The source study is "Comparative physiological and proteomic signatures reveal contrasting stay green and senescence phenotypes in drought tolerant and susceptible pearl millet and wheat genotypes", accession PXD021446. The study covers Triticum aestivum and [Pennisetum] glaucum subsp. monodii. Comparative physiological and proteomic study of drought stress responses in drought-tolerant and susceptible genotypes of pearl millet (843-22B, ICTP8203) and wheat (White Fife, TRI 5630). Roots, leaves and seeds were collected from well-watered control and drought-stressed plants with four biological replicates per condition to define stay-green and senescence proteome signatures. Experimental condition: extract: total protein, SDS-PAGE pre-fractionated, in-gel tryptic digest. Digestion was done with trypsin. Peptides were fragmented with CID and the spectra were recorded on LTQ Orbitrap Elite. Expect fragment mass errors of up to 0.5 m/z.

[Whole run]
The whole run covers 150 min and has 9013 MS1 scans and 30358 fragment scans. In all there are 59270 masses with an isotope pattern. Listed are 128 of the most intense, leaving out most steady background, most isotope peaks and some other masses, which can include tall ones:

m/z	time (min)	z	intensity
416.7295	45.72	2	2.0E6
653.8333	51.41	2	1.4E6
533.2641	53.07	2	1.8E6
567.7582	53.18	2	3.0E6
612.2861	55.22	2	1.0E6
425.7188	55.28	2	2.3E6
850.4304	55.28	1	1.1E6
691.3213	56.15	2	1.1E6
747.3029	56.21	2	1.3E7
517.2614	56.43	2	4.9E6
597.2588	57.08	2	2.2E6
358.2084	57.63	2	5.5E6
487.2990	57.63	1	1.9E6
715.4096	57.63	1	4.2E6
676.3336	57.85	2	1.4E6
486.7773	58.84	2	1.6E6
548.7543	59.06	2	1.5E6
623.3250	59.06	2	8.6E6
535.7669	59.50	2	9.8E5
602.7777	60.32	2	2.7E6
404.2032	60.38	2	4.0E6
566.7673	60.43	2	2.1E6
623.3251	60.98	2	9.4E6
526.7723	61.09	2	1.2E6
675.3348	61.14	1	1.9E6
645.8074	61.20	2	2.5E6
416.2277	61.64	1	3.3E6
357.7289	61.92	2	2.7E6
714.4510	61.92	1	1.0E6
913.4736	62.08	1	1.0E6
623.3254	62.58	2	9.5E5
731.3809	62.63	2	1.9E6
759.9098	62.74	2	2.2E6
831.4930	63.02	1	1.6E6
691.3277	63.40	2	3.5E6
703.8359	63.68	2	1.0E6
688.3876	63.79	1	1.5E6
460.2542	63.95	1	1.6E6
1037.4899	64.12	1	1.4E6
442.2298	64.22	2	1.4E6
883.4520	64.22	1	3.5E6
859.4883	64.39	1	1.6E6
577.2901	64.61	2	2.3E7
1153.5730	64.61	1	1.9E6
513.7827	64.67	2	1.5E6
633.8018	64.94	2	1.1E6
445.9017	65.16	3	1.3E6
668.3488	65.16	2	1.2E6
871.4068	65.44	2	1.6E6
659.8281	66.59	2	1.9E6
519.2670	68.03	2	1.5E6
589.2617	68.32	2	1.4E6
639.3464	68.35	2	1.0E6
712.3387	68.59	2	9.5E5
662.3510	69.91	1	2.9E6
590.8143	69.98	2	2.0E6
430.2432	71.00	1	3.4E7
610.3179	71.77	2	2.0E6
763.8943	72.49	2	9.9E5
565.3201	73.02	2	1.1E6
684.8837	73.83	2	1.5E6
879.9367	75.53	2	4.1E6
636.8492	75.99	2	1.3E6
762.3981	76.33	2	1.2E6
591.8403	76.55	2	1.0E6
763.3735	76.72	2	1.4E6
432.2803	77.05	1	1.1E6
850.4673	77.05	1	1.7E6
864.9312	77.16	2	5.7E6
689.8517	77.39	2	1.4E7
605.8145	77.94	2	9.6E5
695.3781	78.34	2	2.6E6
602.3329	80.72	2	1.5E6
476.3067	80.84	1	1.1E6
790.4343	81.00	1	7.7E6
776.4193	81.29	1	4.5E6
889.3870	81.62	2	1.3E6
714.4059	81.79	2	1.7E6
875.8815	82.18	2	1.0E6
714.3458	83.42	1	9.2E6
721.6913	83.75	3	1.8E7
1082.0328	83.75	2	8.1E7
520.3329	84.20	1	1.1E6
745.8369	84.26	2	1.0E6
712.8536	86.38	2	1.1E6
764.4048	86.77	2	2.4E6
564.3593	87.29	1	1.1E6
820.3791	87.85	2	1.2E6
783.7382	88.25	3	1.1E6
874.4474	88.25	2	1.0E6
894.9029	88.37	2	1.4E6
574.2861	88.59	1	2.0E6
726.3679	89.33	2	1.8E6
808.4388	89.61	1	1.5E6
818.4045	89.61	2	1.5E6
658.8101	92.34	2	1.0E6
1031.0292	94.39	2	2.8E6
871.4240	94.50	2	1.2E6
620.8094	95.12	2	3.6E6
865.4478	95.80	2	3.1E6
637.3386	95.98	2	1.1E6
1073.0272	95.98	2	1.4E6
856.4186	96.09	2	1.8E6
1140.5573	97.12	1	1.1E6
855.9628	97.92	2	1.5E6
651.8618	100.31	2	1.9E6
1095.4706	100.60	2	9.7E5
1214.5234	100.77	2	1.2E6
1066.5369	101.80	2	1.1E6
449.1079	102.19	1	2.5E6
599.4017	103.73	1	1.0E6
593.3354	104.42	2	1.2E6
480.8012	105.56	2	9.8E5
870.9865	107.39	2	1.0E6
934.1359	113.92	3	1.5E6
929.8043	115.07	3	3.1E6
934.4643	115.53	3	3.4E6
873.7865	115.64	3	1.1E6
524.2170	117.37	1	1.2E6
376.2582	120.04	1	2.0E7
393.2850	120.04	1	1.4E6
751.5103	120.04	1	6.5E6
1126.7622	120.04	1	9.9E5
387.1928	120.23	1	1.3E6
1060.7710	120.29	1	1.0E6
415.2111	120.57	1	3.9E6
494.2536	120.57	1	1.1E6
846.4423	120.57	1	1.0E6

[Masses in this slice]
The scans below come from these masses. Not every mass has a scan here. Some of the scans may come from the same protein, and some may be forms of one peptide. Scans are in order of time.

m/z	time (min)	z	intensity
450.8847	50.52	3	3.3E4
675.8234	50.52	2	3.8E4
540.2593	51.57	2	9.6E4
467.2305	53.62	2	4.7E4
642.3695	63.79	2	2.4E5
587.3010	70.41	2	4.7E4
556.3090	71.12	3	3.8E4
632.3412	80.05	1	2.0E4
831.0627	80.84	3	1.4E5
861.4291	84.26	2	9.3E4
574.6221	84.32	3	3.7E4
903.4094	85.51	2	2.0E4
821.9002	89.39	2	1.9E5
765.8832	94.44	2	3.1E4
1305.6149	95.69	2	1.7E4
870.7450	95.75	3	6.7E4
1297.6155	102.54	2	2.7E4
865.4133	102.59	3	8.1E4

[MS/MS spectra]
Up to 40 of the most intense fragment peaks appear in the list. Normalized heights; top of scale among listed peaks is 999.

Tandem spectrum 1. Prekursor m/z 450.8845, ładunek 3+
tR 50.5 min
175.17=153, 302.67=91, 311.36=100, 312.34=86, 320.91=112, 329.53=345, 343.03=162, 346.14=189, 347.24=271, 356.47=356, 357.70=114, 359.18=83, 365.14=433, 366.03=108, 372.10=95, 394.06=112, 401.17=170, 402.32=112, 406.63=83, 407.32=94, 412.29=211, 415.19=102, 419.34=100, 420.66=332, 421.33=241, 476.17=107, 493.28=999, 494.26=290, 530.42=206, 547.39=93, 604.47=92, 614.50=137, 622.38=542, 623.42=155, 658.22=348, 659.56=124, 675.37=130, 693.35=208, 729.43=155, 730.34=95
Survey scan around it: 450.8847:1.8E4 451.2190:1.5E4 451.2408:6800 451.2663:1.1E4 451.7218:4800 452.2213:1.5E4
Suggested sequence: DREEQAEFK(+43.01)R (fairly confident, 90%)
Protein: Sucrose synthase (CFC21_096588, A0A9R1LSS4, Triticum aestivum)
Peak labels: 175.17 = y1; 329.53 = b5 2+; 346.14 = y2; 347.24 = y5 2+; 365.14 = b6 2+; 401.17 = b3; 420.66 = b7-H2O 2+; 476.17 = y7 2+ or y3-NH3; 493.28 = y3; 494.26 = y3 13C; 622.38 = y4; 623.42 = y4 13C; 658.22 = b5; 693.35 = y5; 729.43 = b6; 730.34 = b6 13C

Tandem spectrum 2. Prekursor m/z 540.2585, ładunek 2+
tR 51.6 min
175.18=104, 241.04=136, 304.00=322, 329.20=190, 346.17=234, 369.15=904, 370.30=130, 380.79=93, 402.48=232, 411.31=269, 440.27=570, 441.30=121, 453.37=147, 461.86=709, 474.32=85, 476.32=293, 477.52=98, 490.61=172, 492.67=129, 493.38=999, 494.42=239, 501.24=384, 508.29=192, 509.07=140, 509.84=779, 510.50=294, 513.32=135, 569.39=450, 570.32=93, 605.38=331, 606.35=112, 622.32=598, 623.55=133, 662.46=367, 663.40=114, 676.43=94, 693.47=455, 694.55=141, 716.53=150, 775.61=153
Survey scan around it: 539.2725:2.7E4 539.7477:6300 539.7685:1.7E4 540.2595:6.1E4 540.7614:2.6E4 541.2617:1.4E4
Compared with scan 1, this peptide measures about 271.13 Da lighter. Recurring here: scan 1's y1, y2, y3, y4 and y5.
Suggested sequence: EEQAEFK(+43.01)R (fairly confident, 90%)
Protein: Sucrose synthase (CFC21_096588, A0A9R1LSS4, Triticum aestivum)
Peak labels: 175.18 = y1; 241.04 = b2-H2O; 329.20 = y2-NH3; 346.17 = y2; 369.15 = b3-H2O; 411.31 = y6 2+; 440.27 = b4-H2O; 441.30 = b4-H2O 13C; 493.38 = y3; 494.42 = y3 13C; 622.32 = y4; 676.43 = y5-NH3; 693.47 = y5; 694.55 = y5 13C

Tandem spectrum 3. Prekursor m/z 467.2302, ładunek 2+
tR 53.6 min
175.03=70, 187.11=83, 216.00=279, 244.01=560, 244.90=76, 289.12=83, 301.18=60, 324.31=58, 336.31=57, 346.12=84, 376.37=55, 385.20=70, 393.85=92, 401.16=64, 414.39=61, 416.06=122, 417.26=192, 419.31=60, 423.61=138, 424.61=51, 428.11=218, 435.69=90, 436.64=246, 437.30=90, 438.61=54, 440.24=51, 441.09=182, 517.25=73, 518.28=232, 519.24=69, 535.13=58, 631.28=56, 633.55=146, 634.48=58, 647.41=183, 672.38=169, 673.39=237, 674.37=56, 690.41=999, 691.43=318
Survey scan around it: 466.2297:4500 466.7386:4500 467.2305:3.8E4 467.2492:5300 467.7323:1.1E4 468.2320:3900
Suggested sequence: GWGDTAK(+43.01)R (fairly confident, 90%)
Protein: Sucrose synthase (CFC21_096588, A0A9R1LSS4, Triticum aestivum)
Peak labels: 175.03 = y1; 216.00 = a2; 244.01 = b2; 301.18 = b3; 346.12 = y2; 416.06 = b4; 417.26 = y3; 517.25 = b5; 518.28 = y4; 519.24 = y4 13C; 633.55 = y5; 634.48 = y5 13C; 672.38 = y6-H2O; 673.39 = y6-NH3; 674.37 = y6-NH3 13C; 690.41 = y6; 691.43 = y6 13C

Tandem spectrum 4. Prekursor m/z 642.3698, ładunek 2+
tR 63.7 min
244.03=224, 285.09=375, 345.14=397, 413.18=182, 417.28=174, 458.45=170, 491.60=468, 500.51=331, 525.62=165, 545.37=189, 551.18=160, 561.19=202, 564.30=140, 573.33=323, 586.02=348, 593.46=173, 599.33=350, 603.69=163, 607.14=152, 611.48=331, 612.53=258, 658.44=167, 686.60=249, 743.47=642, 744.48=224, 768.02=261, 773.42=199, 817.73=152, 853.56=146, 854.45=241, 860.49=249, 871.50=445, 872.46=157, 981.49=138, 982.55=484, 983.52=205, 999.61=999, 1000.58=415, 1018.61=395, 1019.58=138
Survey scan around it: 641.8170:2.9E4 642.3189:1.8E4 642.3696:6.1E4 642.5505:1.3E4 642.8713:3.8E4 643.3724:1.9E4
Suggested sequence: IK(+43.01)QQGLDITPK (fairly confident, 85%); or (+43.01)-IKQQGLDITPK (doubtful, 5%)
Protein: Sucrose synthase (CFC21_096588, A0A9R1LSS4, Triticum aestivum)
Peak labels (first sequence): 244.03 = y2; 285.09 = b2; 345.14 = y3; 413.18 = b3; 458.45 = y4; 500.51 = y9 2+; 573.33 = y5; 586.02 = y10 2+; 686.60 = y6; 743.47 = y7; 744.48 = y7 13C; 853.56 = y8-H2O; 854.45 = y8-NH3; 871.50 = y8; 872.46 = y8 13C; 981.49 = y9-H2O; 999.61 = y9; 1000.58 = y9 13C

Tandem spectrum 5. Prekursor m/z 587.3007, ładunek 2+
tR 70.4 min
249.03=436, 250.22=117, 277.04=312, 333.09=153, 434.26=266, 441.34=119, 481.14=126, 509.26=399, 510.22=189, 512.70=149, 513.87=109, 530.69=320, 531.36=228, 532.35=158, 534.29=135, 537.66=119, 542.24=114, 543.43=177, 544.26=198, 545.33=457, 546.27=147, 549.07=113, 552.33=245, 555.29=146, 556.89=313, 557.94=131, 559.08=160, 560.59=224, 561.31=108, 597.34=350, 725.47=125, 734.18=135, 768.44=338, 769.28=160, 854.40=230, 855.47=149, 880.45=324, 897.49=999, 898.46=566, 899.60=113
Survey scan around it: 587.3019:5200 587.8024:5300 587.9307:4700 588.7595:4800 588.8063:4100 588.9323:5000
Suggested sequence: IYEK(+43.01)YTWK (fairly confident, 90%)
Protein: Sucrose synthase (CFC21_096588, A0A9R1LSS4, Triticum aestivum)
Peak labels: 277.04 = b2; 333.09 = y2; 434.26 = y3; 530.69 = y7 2+; 597.34 = y4; 768.44 = y5; 769.28 = y5 13C; 880.45 = y6-NH3; 897.49 = y6; 898.46 = y6 13C

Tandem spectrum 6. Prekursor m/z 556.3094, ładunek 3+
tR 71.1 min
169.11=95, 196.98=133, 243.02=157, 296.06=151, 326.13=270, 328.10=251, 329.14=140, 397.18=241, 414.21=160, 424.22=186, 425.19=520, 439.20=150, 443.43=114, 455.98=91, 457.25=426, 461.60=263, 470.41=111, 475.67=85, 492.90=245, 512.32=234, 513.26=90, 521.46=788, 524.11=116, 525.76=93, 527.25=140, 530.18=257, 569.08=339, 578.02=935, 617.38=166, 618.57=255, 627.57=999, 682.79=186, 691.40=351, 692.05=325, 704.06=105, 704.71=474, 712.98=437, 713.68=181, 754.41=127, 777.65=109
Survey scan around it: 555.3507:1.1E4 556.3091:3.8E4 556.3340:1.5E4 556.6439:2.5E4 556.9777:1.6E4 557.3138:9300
Suggested sequence: LEK(+43.01)VIGTEHTDILR (fairly confident, 90%)
Protein: Sucrose synthase (CFC21_096588, A0A9R1LSS4, Triticum aestivum)
Peak labels: 243.02 = b2; 397.18 = b3-NH3; 414.21 = b3; 457.25 = b8 2+; 492.90 = y8 2+; 521.46 = y9 2+; 525.76 = b9 2+; 578.02 = y10 2+; 617.38 = y5; 627.57 = y11 2+; 712.98 = y12 2+; 754.41 = y6; 777.65 = y13 2+

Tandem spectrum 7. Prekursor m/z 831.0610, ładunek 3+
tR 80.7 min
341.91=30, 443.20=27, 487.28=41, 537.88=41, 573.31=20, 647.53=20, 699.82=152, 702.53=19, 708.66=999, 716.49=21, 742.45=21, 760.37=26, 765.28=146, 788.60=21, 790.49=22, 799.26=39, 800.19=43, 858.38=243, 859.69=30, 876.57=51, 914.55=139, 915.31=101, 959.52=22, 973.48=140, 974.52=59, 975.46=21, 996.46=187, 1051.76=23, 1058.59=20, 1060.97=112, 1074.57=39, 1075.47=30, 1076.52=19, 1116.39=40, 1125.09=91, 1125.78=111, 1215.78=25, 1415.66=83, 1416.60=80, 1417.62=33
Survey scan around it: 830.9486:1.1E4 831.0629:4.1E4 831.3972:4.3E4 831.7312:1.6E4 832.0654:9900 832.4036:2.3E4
Suggested sequence: K(+43.01)AEEYLVSIPEDTPSSEFNHR (tentative, 60%); or (+43.01)-KAEEYLVSIPEDTPSSEFNHR (doubtful, 30%)
Protein: Sucrose synthase (CFC21_096588, A0A9R1LSS4, Triticum aestivum)
Peak labels (first sequence): 487.28 = y8 2+; 537.88 = y9 2+; 573.31 = y4; 702.53 = y5; 708.66 = y12 2+; 765.28 = y13 2+; 914.55 = y16 2+; 973.48 = y8; 974.52 = y8 13C; 996.46 = y17 2+; 1051.76 = y18-H2O 2+; 1060.97 = y18 2+; 1074.57 = y9; 1075.47 = y9 13C; 1125.09 = y19 2+; 1415.66 = y12; 1416.60 = y12 13C

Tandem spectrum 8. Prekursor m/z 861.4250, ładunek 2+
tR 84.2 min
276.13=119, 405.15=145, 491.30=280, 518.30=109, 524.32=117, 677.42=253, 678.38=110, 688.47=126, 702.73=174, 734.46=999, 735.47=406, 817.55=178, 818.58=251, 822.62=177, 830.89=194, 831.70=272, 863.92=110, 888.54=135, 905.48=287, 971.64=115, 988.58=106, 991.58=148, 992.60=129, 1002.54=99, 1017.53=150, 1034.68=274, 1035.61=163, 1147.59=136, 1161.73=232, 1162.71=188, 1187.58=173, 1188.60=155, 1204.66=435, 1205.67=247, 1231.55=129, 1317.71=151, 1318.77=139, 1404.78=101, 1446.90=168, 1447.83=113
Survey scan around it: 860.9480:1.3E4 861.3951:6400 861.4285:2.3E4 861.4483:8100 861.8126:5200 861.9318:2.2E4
Suggested sequence: FQELGLEK(+43.01)GWGDTAK (fairly confident, 90%)
Protein: Sucrose synthase (CFC21_096588, A0A9R1LSS4, Triticum aestivum)
Peak labels: 276.13 = b2; 405.15 = b3; 491.30 = y5; 518.30 = b4; 677.42 = y6; 678.38 = y6 13C; 688.47 = b6; 734.46 = y7; 735.47 = y7 13C; 817.55 = b7; 888.54 = y8-NH3; 905.48 = y8; 971.64 = b8-NH3; 988.58 = b8; 1017.53 = y9-NH3; 1034.68 = y9; 1035.61 = y9 13C; 1147.59 = y10; 1187.58 = y11-NH3; 1188.60 = y11-NH3 13C; 1204.66 = y11; 1205.67 = y11 13C; 1231.55 = b10; 1317.71 = y12; 1318.77 = y12 13C; 1446.90 = y13; 1447.83 = y13 13C

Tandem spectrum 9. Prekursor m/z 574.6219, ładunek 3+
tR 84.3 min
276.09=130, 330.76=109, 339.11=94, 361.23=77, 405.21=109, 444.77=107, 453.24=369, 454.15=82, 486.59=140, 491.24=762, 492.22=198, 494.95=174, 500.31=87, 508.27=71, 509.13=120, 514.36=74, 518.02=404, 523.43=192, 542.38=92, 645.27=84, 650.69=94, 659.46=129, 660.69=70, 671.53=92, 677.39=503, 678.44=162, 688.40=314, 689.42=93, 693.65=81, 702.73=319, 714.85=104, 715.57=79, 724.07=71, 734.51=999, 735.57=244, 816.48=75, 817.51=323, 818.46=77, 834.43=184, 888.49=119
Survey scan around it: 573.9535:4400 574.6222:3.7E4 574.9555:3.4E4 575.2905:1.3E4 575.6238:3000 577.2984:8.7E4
The same neutral mass as scan 8, in a different charge state and at about the same time. The peaks in common include scan 8's b2, b3, b6, b7, y5, y6 and y7.
Suggested sequence: FQELGLEK(+43.01)GWGDTAK (fairly confident, 90%)
Protein: Sucrose synthase (CFC21_096588, A0A9R1LSS4, Triticum aestivum)
Peak labels: 276.09 = b2; 405.21 = b3; 453.24 = y8 2+; 491.24 = y5; 492.22 = y5 13C; 494.95 = b8 2+; 500.31 = b4-H2O; 514.36 = b9-H2O 2+; 518.02 = y9 2+; 523.43 = b9 2+; 645.27 = b11 2+; 659.46 = y12 2+; 677.39 = y6; 678.44 = y6 13C; 688.40 = b6; 689.42 = b6 13C; 702.73 = b12 2+; 724.07 = y13 2+; 734.51 = y7; 735.57 = y7 13C; 817.51 = b7; 818.46 = b7 13C; 888.49 = y8-NH3

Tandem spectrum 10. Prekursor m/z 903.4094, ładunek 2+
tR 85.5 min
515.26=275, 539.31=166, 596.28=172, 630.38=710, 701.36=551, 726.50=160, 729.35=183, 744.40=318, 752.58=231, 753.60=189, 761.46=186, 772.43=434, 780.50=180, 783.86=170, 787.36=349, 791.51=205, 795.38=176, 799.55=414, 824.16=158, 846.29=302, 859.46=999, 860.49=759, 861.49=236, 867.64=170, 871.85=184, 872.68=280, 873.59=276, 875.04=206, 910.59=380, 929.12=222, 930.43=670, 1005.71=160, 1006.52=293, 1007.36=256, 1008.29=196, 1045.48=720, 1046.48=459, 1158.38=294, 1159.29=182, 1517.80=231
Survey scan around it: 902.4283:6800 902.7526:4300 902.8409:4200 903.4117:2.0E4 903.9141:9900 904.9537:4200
Suggested sequence: DTNDSDLDASAADLINR (confident, 99%)
Protein: Arf-GAP domain-containing protein (LOC123114410, A0A3B6LYR8, Triticum aestivum)
Peak labels: 515.26 = y4; 630.38 = y5; 701.36 = y6; 729.35 = y14-H2O 2+; 761.46 = b7; 772.43 = y7; 795.38 = y15 2+; 846.29 = y16 2+; 859.46 = y8; 930.43 = y9; 1045.48 = y10; 1046.48 = y10 13C; 1158.38 = b12-H2O; 1159.29 = b12-H2O 13C

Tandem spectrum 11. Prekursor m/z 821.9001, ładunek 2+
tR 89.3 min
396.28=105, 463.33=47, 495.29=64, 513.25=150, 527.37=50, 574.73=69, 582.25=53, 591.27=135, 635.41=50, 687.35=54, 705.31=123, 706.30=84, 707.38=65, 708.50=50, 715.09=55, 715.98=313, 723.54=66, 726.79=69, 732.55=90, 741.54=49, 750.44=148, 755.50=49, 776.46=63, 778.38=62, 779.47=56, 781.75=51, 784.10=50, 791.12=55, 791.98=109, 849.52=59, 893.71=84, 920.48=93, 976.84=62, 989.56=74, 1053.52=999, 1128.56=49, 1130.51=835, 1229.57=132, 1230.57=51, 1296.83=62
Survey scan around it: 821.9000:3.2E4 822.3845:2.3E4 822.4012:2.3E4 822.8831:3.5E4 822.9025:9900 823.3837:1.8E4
Suggested sequence: SLAAAVPLAVDGENSDN (fairly confident, 90%)
Protein: Sucrose synthase (CFC21_096588, A0A9R1LSS4, Triticum aestivum)
Peak labels: 396.28 = b5-H2O; 495.29 = b6-H2O; 513.25 = b6; 635.41 = y6; 723.54 = b8; 750.44 = y7; 776.46 = b9-H2O; 849.52 = y8; 893.71 = b10; 920.48 = y9; 1130.51 = y11; 1229.57 = y12; 1230.57 = y12 13C

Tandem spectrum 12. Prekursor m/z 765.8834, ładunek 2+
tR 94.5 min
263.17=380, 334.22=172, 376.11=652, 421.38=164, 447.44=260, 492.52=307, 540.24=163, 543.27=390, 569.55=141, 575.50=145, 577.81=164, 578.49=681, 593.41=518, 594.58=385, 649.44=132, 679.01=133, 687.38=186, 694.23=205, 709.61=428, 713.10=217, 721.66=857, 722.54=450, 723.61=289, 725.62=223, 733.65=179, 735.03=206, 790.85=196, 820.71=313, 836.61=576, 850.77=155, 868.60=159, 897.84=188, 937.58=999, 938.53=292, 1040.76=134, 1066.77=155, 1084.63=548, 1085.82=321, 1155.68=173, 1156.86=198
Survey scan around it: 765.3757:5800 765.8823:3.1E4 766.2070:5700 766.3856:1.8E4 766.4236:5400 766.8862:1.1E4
Suggested sequence: (+42.01)-AFDAFTDKTAVFR (confident, 99%)
Protein: Arf-GAP domain-containing protein (LOC123114410, A0A3B6LYR8, Triticum aestivum)
Peak labels: 376.11 = b3; 421.38 = y3; 447.44 = b4; 492.52 = y4; 543.27 = y9 2+; 569.55 = y10-H2O 2+; 575.50 = y5-H2O; 578.49 = y10 2+; 593.41 = y5; 679.01 = b12 2+; 709.61 = y12 2+; 721.66 = y6; 722.54 = y6 13C; 836.61 = y7; 937.58 = y8; 1066.77 = y9-H2O; 1084.63 = y9; 1085.82 = y9 13C; 1155.68 = y10

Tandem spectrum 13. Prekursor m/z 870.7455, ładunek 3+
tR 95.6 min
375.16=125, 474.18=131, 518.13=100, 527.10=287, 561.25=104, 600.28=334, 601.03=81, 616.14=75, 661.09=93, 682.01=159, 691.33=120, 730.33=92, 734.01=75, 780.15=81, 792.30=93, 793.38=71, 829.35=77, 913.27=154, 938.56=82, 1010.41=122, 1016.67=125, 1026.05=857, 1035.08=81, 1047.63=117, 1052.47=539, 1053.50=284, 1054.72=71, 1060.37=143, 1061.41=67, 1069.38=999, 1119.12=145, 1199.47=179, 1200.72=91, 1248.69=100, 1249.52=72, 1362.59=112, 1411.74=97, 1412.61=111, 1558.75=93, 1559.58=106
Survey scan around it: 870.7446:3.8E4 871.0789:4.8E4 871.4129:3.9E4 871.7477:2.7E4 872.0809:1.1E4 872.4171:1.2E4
Suggested sequence: FNIVSPGADM(+15.99)TVYFPYTETDK(+43.01)R (tentative, 40%)
Protein: Sucrose synthase (CFC21_096588, A0A9R1LSS4, Triticum aestivum), if the peptide is right
Peak labels: 375.16 = b3; 474.18 = b4; 561.25 = b5; 600.28 = y9 2+; 682.01 = y10 2+; 691.33 = y5; 780.15 = b14 2+; 792.30 = y6; 913.27 = y14 2+; 1052.47 = y8; 1053.50 = y8 13C; 1069.38 = y18 2+; 1199.47 = y9; 1248.69 = b12; 1249.52 = b12 13C; 1362.59 = y10; 1411.74 = b13; 1558.75 = b14; 1559.58 = b14 13C

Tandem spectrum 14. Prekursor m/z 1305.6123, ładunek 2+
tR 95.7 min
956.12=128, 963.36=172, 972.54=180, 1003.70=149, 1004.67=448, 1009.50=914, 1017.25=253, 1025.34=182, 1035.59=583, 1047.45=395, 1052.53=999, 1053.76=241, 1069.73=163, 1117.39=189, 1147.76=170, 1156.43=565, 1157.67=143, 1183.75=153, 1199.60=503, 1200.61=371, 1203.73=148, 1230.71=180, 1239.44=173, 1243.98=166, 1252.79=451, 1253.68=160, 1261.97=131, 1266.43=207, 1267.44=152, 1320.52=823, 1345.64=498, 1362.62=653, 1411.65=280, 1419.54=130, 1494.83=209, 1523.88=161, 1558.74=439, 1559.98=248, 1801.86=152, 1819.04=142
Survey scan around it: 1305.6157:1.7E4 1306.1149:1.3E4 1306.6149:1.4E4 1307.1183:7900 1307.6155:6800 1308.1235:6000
Suggested sequence: FNIVSPGADM(+15.99)TVYFPYTETDK(+43.01)R (doubtful, 35%)
Protein: Sucrose synthase (CFC21_096588, A0A9R1LSS4, Triticum aestivum), if the peptide is right
Peak labels: 1052.53 = y8; 1199.60 = y9; 1200.61 = y9 13C; 1345.64 = y10-NH3; 1362.62 = y10; 1411.65 = b13; 1558.74 = b14; 1801.86 = b16-NH3

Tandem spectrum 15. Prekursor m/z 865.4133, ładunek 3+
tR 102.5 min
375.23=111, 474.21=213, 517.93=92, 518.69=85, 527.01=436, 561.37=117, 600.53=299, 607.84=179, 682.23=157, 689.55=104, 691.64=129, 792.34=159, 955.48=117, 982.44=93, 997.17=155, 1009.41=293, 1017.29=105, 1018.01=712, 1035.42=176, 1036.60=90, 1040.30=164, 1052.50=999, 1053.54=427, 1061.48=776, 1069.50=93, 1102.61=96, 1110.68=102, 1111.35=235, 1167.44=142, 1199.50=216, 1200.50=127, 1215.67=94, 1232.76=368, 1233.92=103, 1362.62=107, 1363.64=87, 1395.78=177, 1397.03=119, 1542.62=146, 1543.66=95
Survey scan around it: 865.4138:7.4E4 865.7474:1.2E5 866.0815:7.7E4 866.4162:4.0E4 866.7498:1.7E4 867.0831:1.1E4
Suggested sequence: FNIVSPGADMTVYFPYTETDK(+43.01)R (tentative, 40%)
Protein: Sucrose synthase (CFC21_096588, A0A9R1LSS4, Triticum aestivum), if the peptide is right
Peak labels: 375.23 = b3; 474.21 = b4; 527.01 = y8 2+; 561.37 = b5; 600.53 = y9 2+; 607.84 = b12-H2O 2+; 689.55 = b13-H2O 2+; 792.34 = y6; 955.48 = y7; 1017.29 = b18 2+ or y17 2+; 1035.42 = y8-NH3; 1036.60 = y8-NH3 13C; 1052.50 = y8; 1053.54 = y8 13C; 1061.48 = y18 2+; 1110.68 = y19 2+; 1167.44 = y20 2+; 1199.50 = y9; 1200.50 = y9 13C; 1232.76 = b12; 1233.92 = b12 13C; 1362.62 = y10; 1363.64 = y10 13C; 1395.78 = b13; 1542.62 = b14; 1543.66 = b14 13C

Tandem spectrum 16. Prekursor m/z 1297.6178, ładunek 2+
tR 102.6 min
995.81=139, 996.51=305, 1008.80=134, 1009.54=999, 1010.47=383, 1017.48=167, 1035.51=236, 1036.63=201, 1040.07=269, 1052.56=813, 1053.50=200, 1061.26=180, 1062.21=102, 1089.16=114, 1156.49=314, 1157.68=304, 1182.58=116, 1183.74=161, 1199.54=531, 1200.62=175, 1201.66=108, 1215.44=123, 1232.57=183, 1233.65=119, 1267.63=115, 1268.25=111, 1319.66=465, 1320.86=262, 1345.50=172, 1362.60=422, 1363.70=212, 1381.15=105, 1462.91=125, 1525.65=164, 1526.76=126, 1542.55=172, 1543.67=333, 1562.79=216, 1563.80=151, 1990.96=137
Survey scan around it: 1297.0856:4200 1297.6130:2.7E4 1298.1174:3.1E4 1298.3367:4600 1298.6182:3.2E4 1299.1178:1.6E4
Suggested sequence: FNIVSPGADMTVYFPYTETDK(+43.01)R (doubtful, 35%)
Protein: Sucrose synthase (CFC21_096588, A0A9R1LSS4, Triticum aestivum), if the peptide is right
Peak labels: 1017.48 = y17 2+; 1035.51 = y8-NH3; 1052.56 = y8; 1053.50 = y8 13C; 1061.26 = y18 2+; 1182.58 = y9-NH3; 1199.54 = y9; 1200.62 = y9 13C; 1232.57 = b12; 1233.65 = b12 13C; 1345.50 = y10-NH3; 1362.60 = y10; 1363.70 = y10 13C; 1525.65 = b14-NH3; 1526.76 = b14-NH3 13C; 1562.79 = y12; 1563.80 = y12 13C

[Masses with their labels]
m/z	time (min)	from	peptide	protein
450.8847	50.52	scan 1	DREEQAEFK(+43.01)R	Sucrose synthase (A0A9R1LSS4)
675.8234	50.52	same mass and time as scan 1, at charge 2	DREEQAEFK(+43.01)R	Sucrose synthase (A0A9R1LSS4)
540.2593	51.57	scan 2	EEQAEFK(+43.01)R	Sucrose synthase (A0A9R1LSS4)
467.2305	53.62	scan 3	GWGDTAK(+43.01)R	Sucrose synthase (A0A9R1LSS4)
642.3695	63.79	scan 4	IK(+43.01)QQGLDITPK (site uncertain)	Sucrose synthase (A0A9R1LSS4)
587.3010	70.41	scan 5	IYEK(+43.01)YTWK	Sucrose synthase (A0A9R1LSS4)
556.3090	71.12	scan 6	LEK(+43.01)VIGTEHTDILR	Sucrose synthase (A0A9R1LSS4)
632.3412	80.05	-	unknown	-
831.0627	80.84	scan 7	K(+43.01)AEEYLVSIPEDTPSSEFNHR (site uncertain)	Sucrose synthase (A0A9R1LSS4)
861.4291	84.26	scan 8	FQELGLEK(+43.01)GWGDTAK	Sucrose synthase (A0A9R1LSS4)
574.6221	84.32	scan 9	FQELGLEK(+43.01)GWGDTAK	Sucrose synthase (A0A9R1LSS4)
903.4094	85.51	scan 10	DTNDSDLDASAADLINR	Arf-GAP domain-containing protein (A0A3B6LYR8)
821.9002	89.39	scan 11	SLAAAVPLAVDGENSDN	Sucrose synthase (A0A9R1LSS4)
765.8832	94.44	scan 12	(+42.01)-AFDAFTDKTAVFR	Arf-GAP domain-containing protein (A0A3B6LYR8)
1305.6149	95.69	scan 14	FNIVSPGADM(+15.99)TVYFPYTETDK(+43.01)R (only a guess)	Sucrose synthase (A0A9R1LSS4), if the peptide is right
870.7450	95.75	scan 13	FNIVSPGADM(+15.99)TVYFPYTETDK(+43.01)R (only a guess)	Sucrose synthase (A0A9R1LSS4), if the peptide is right
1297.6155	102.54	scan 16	FNIVSPGADMTVYFPYTETDK(+43.01)R (only a guess)	Sucrose synthase (A0A9R1LSS4), if the peptide is right
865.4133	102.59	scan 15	FNIVSPGADMTVYFPYTETDK(+43.01)R (only a guess)	Sucrose synthase (A0A9R1LSS4), if the peptide is right

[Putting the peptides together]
- Scans 1, 2, 3, 4, 5, 6, 7, 8, 9 and 11: 9 peptides of Sucrose synthase (CFC21_096588, A0A9R1LSS4, Triticum aestivum). These scans cover residues 207-243, 318-328, 348-361, 614-623, 744-751 and 792-808 of its 808 residues. Scans 13, 14, 15 and 16 may belong here too.
- Scans 10 and 12: 2 peptides of Arf-GAP domain-containing protein (LOC123114410, A0A3B6LYR8, Triticum aestivum). These scans cover residues 2-14 and 408-424 of its 462 residues.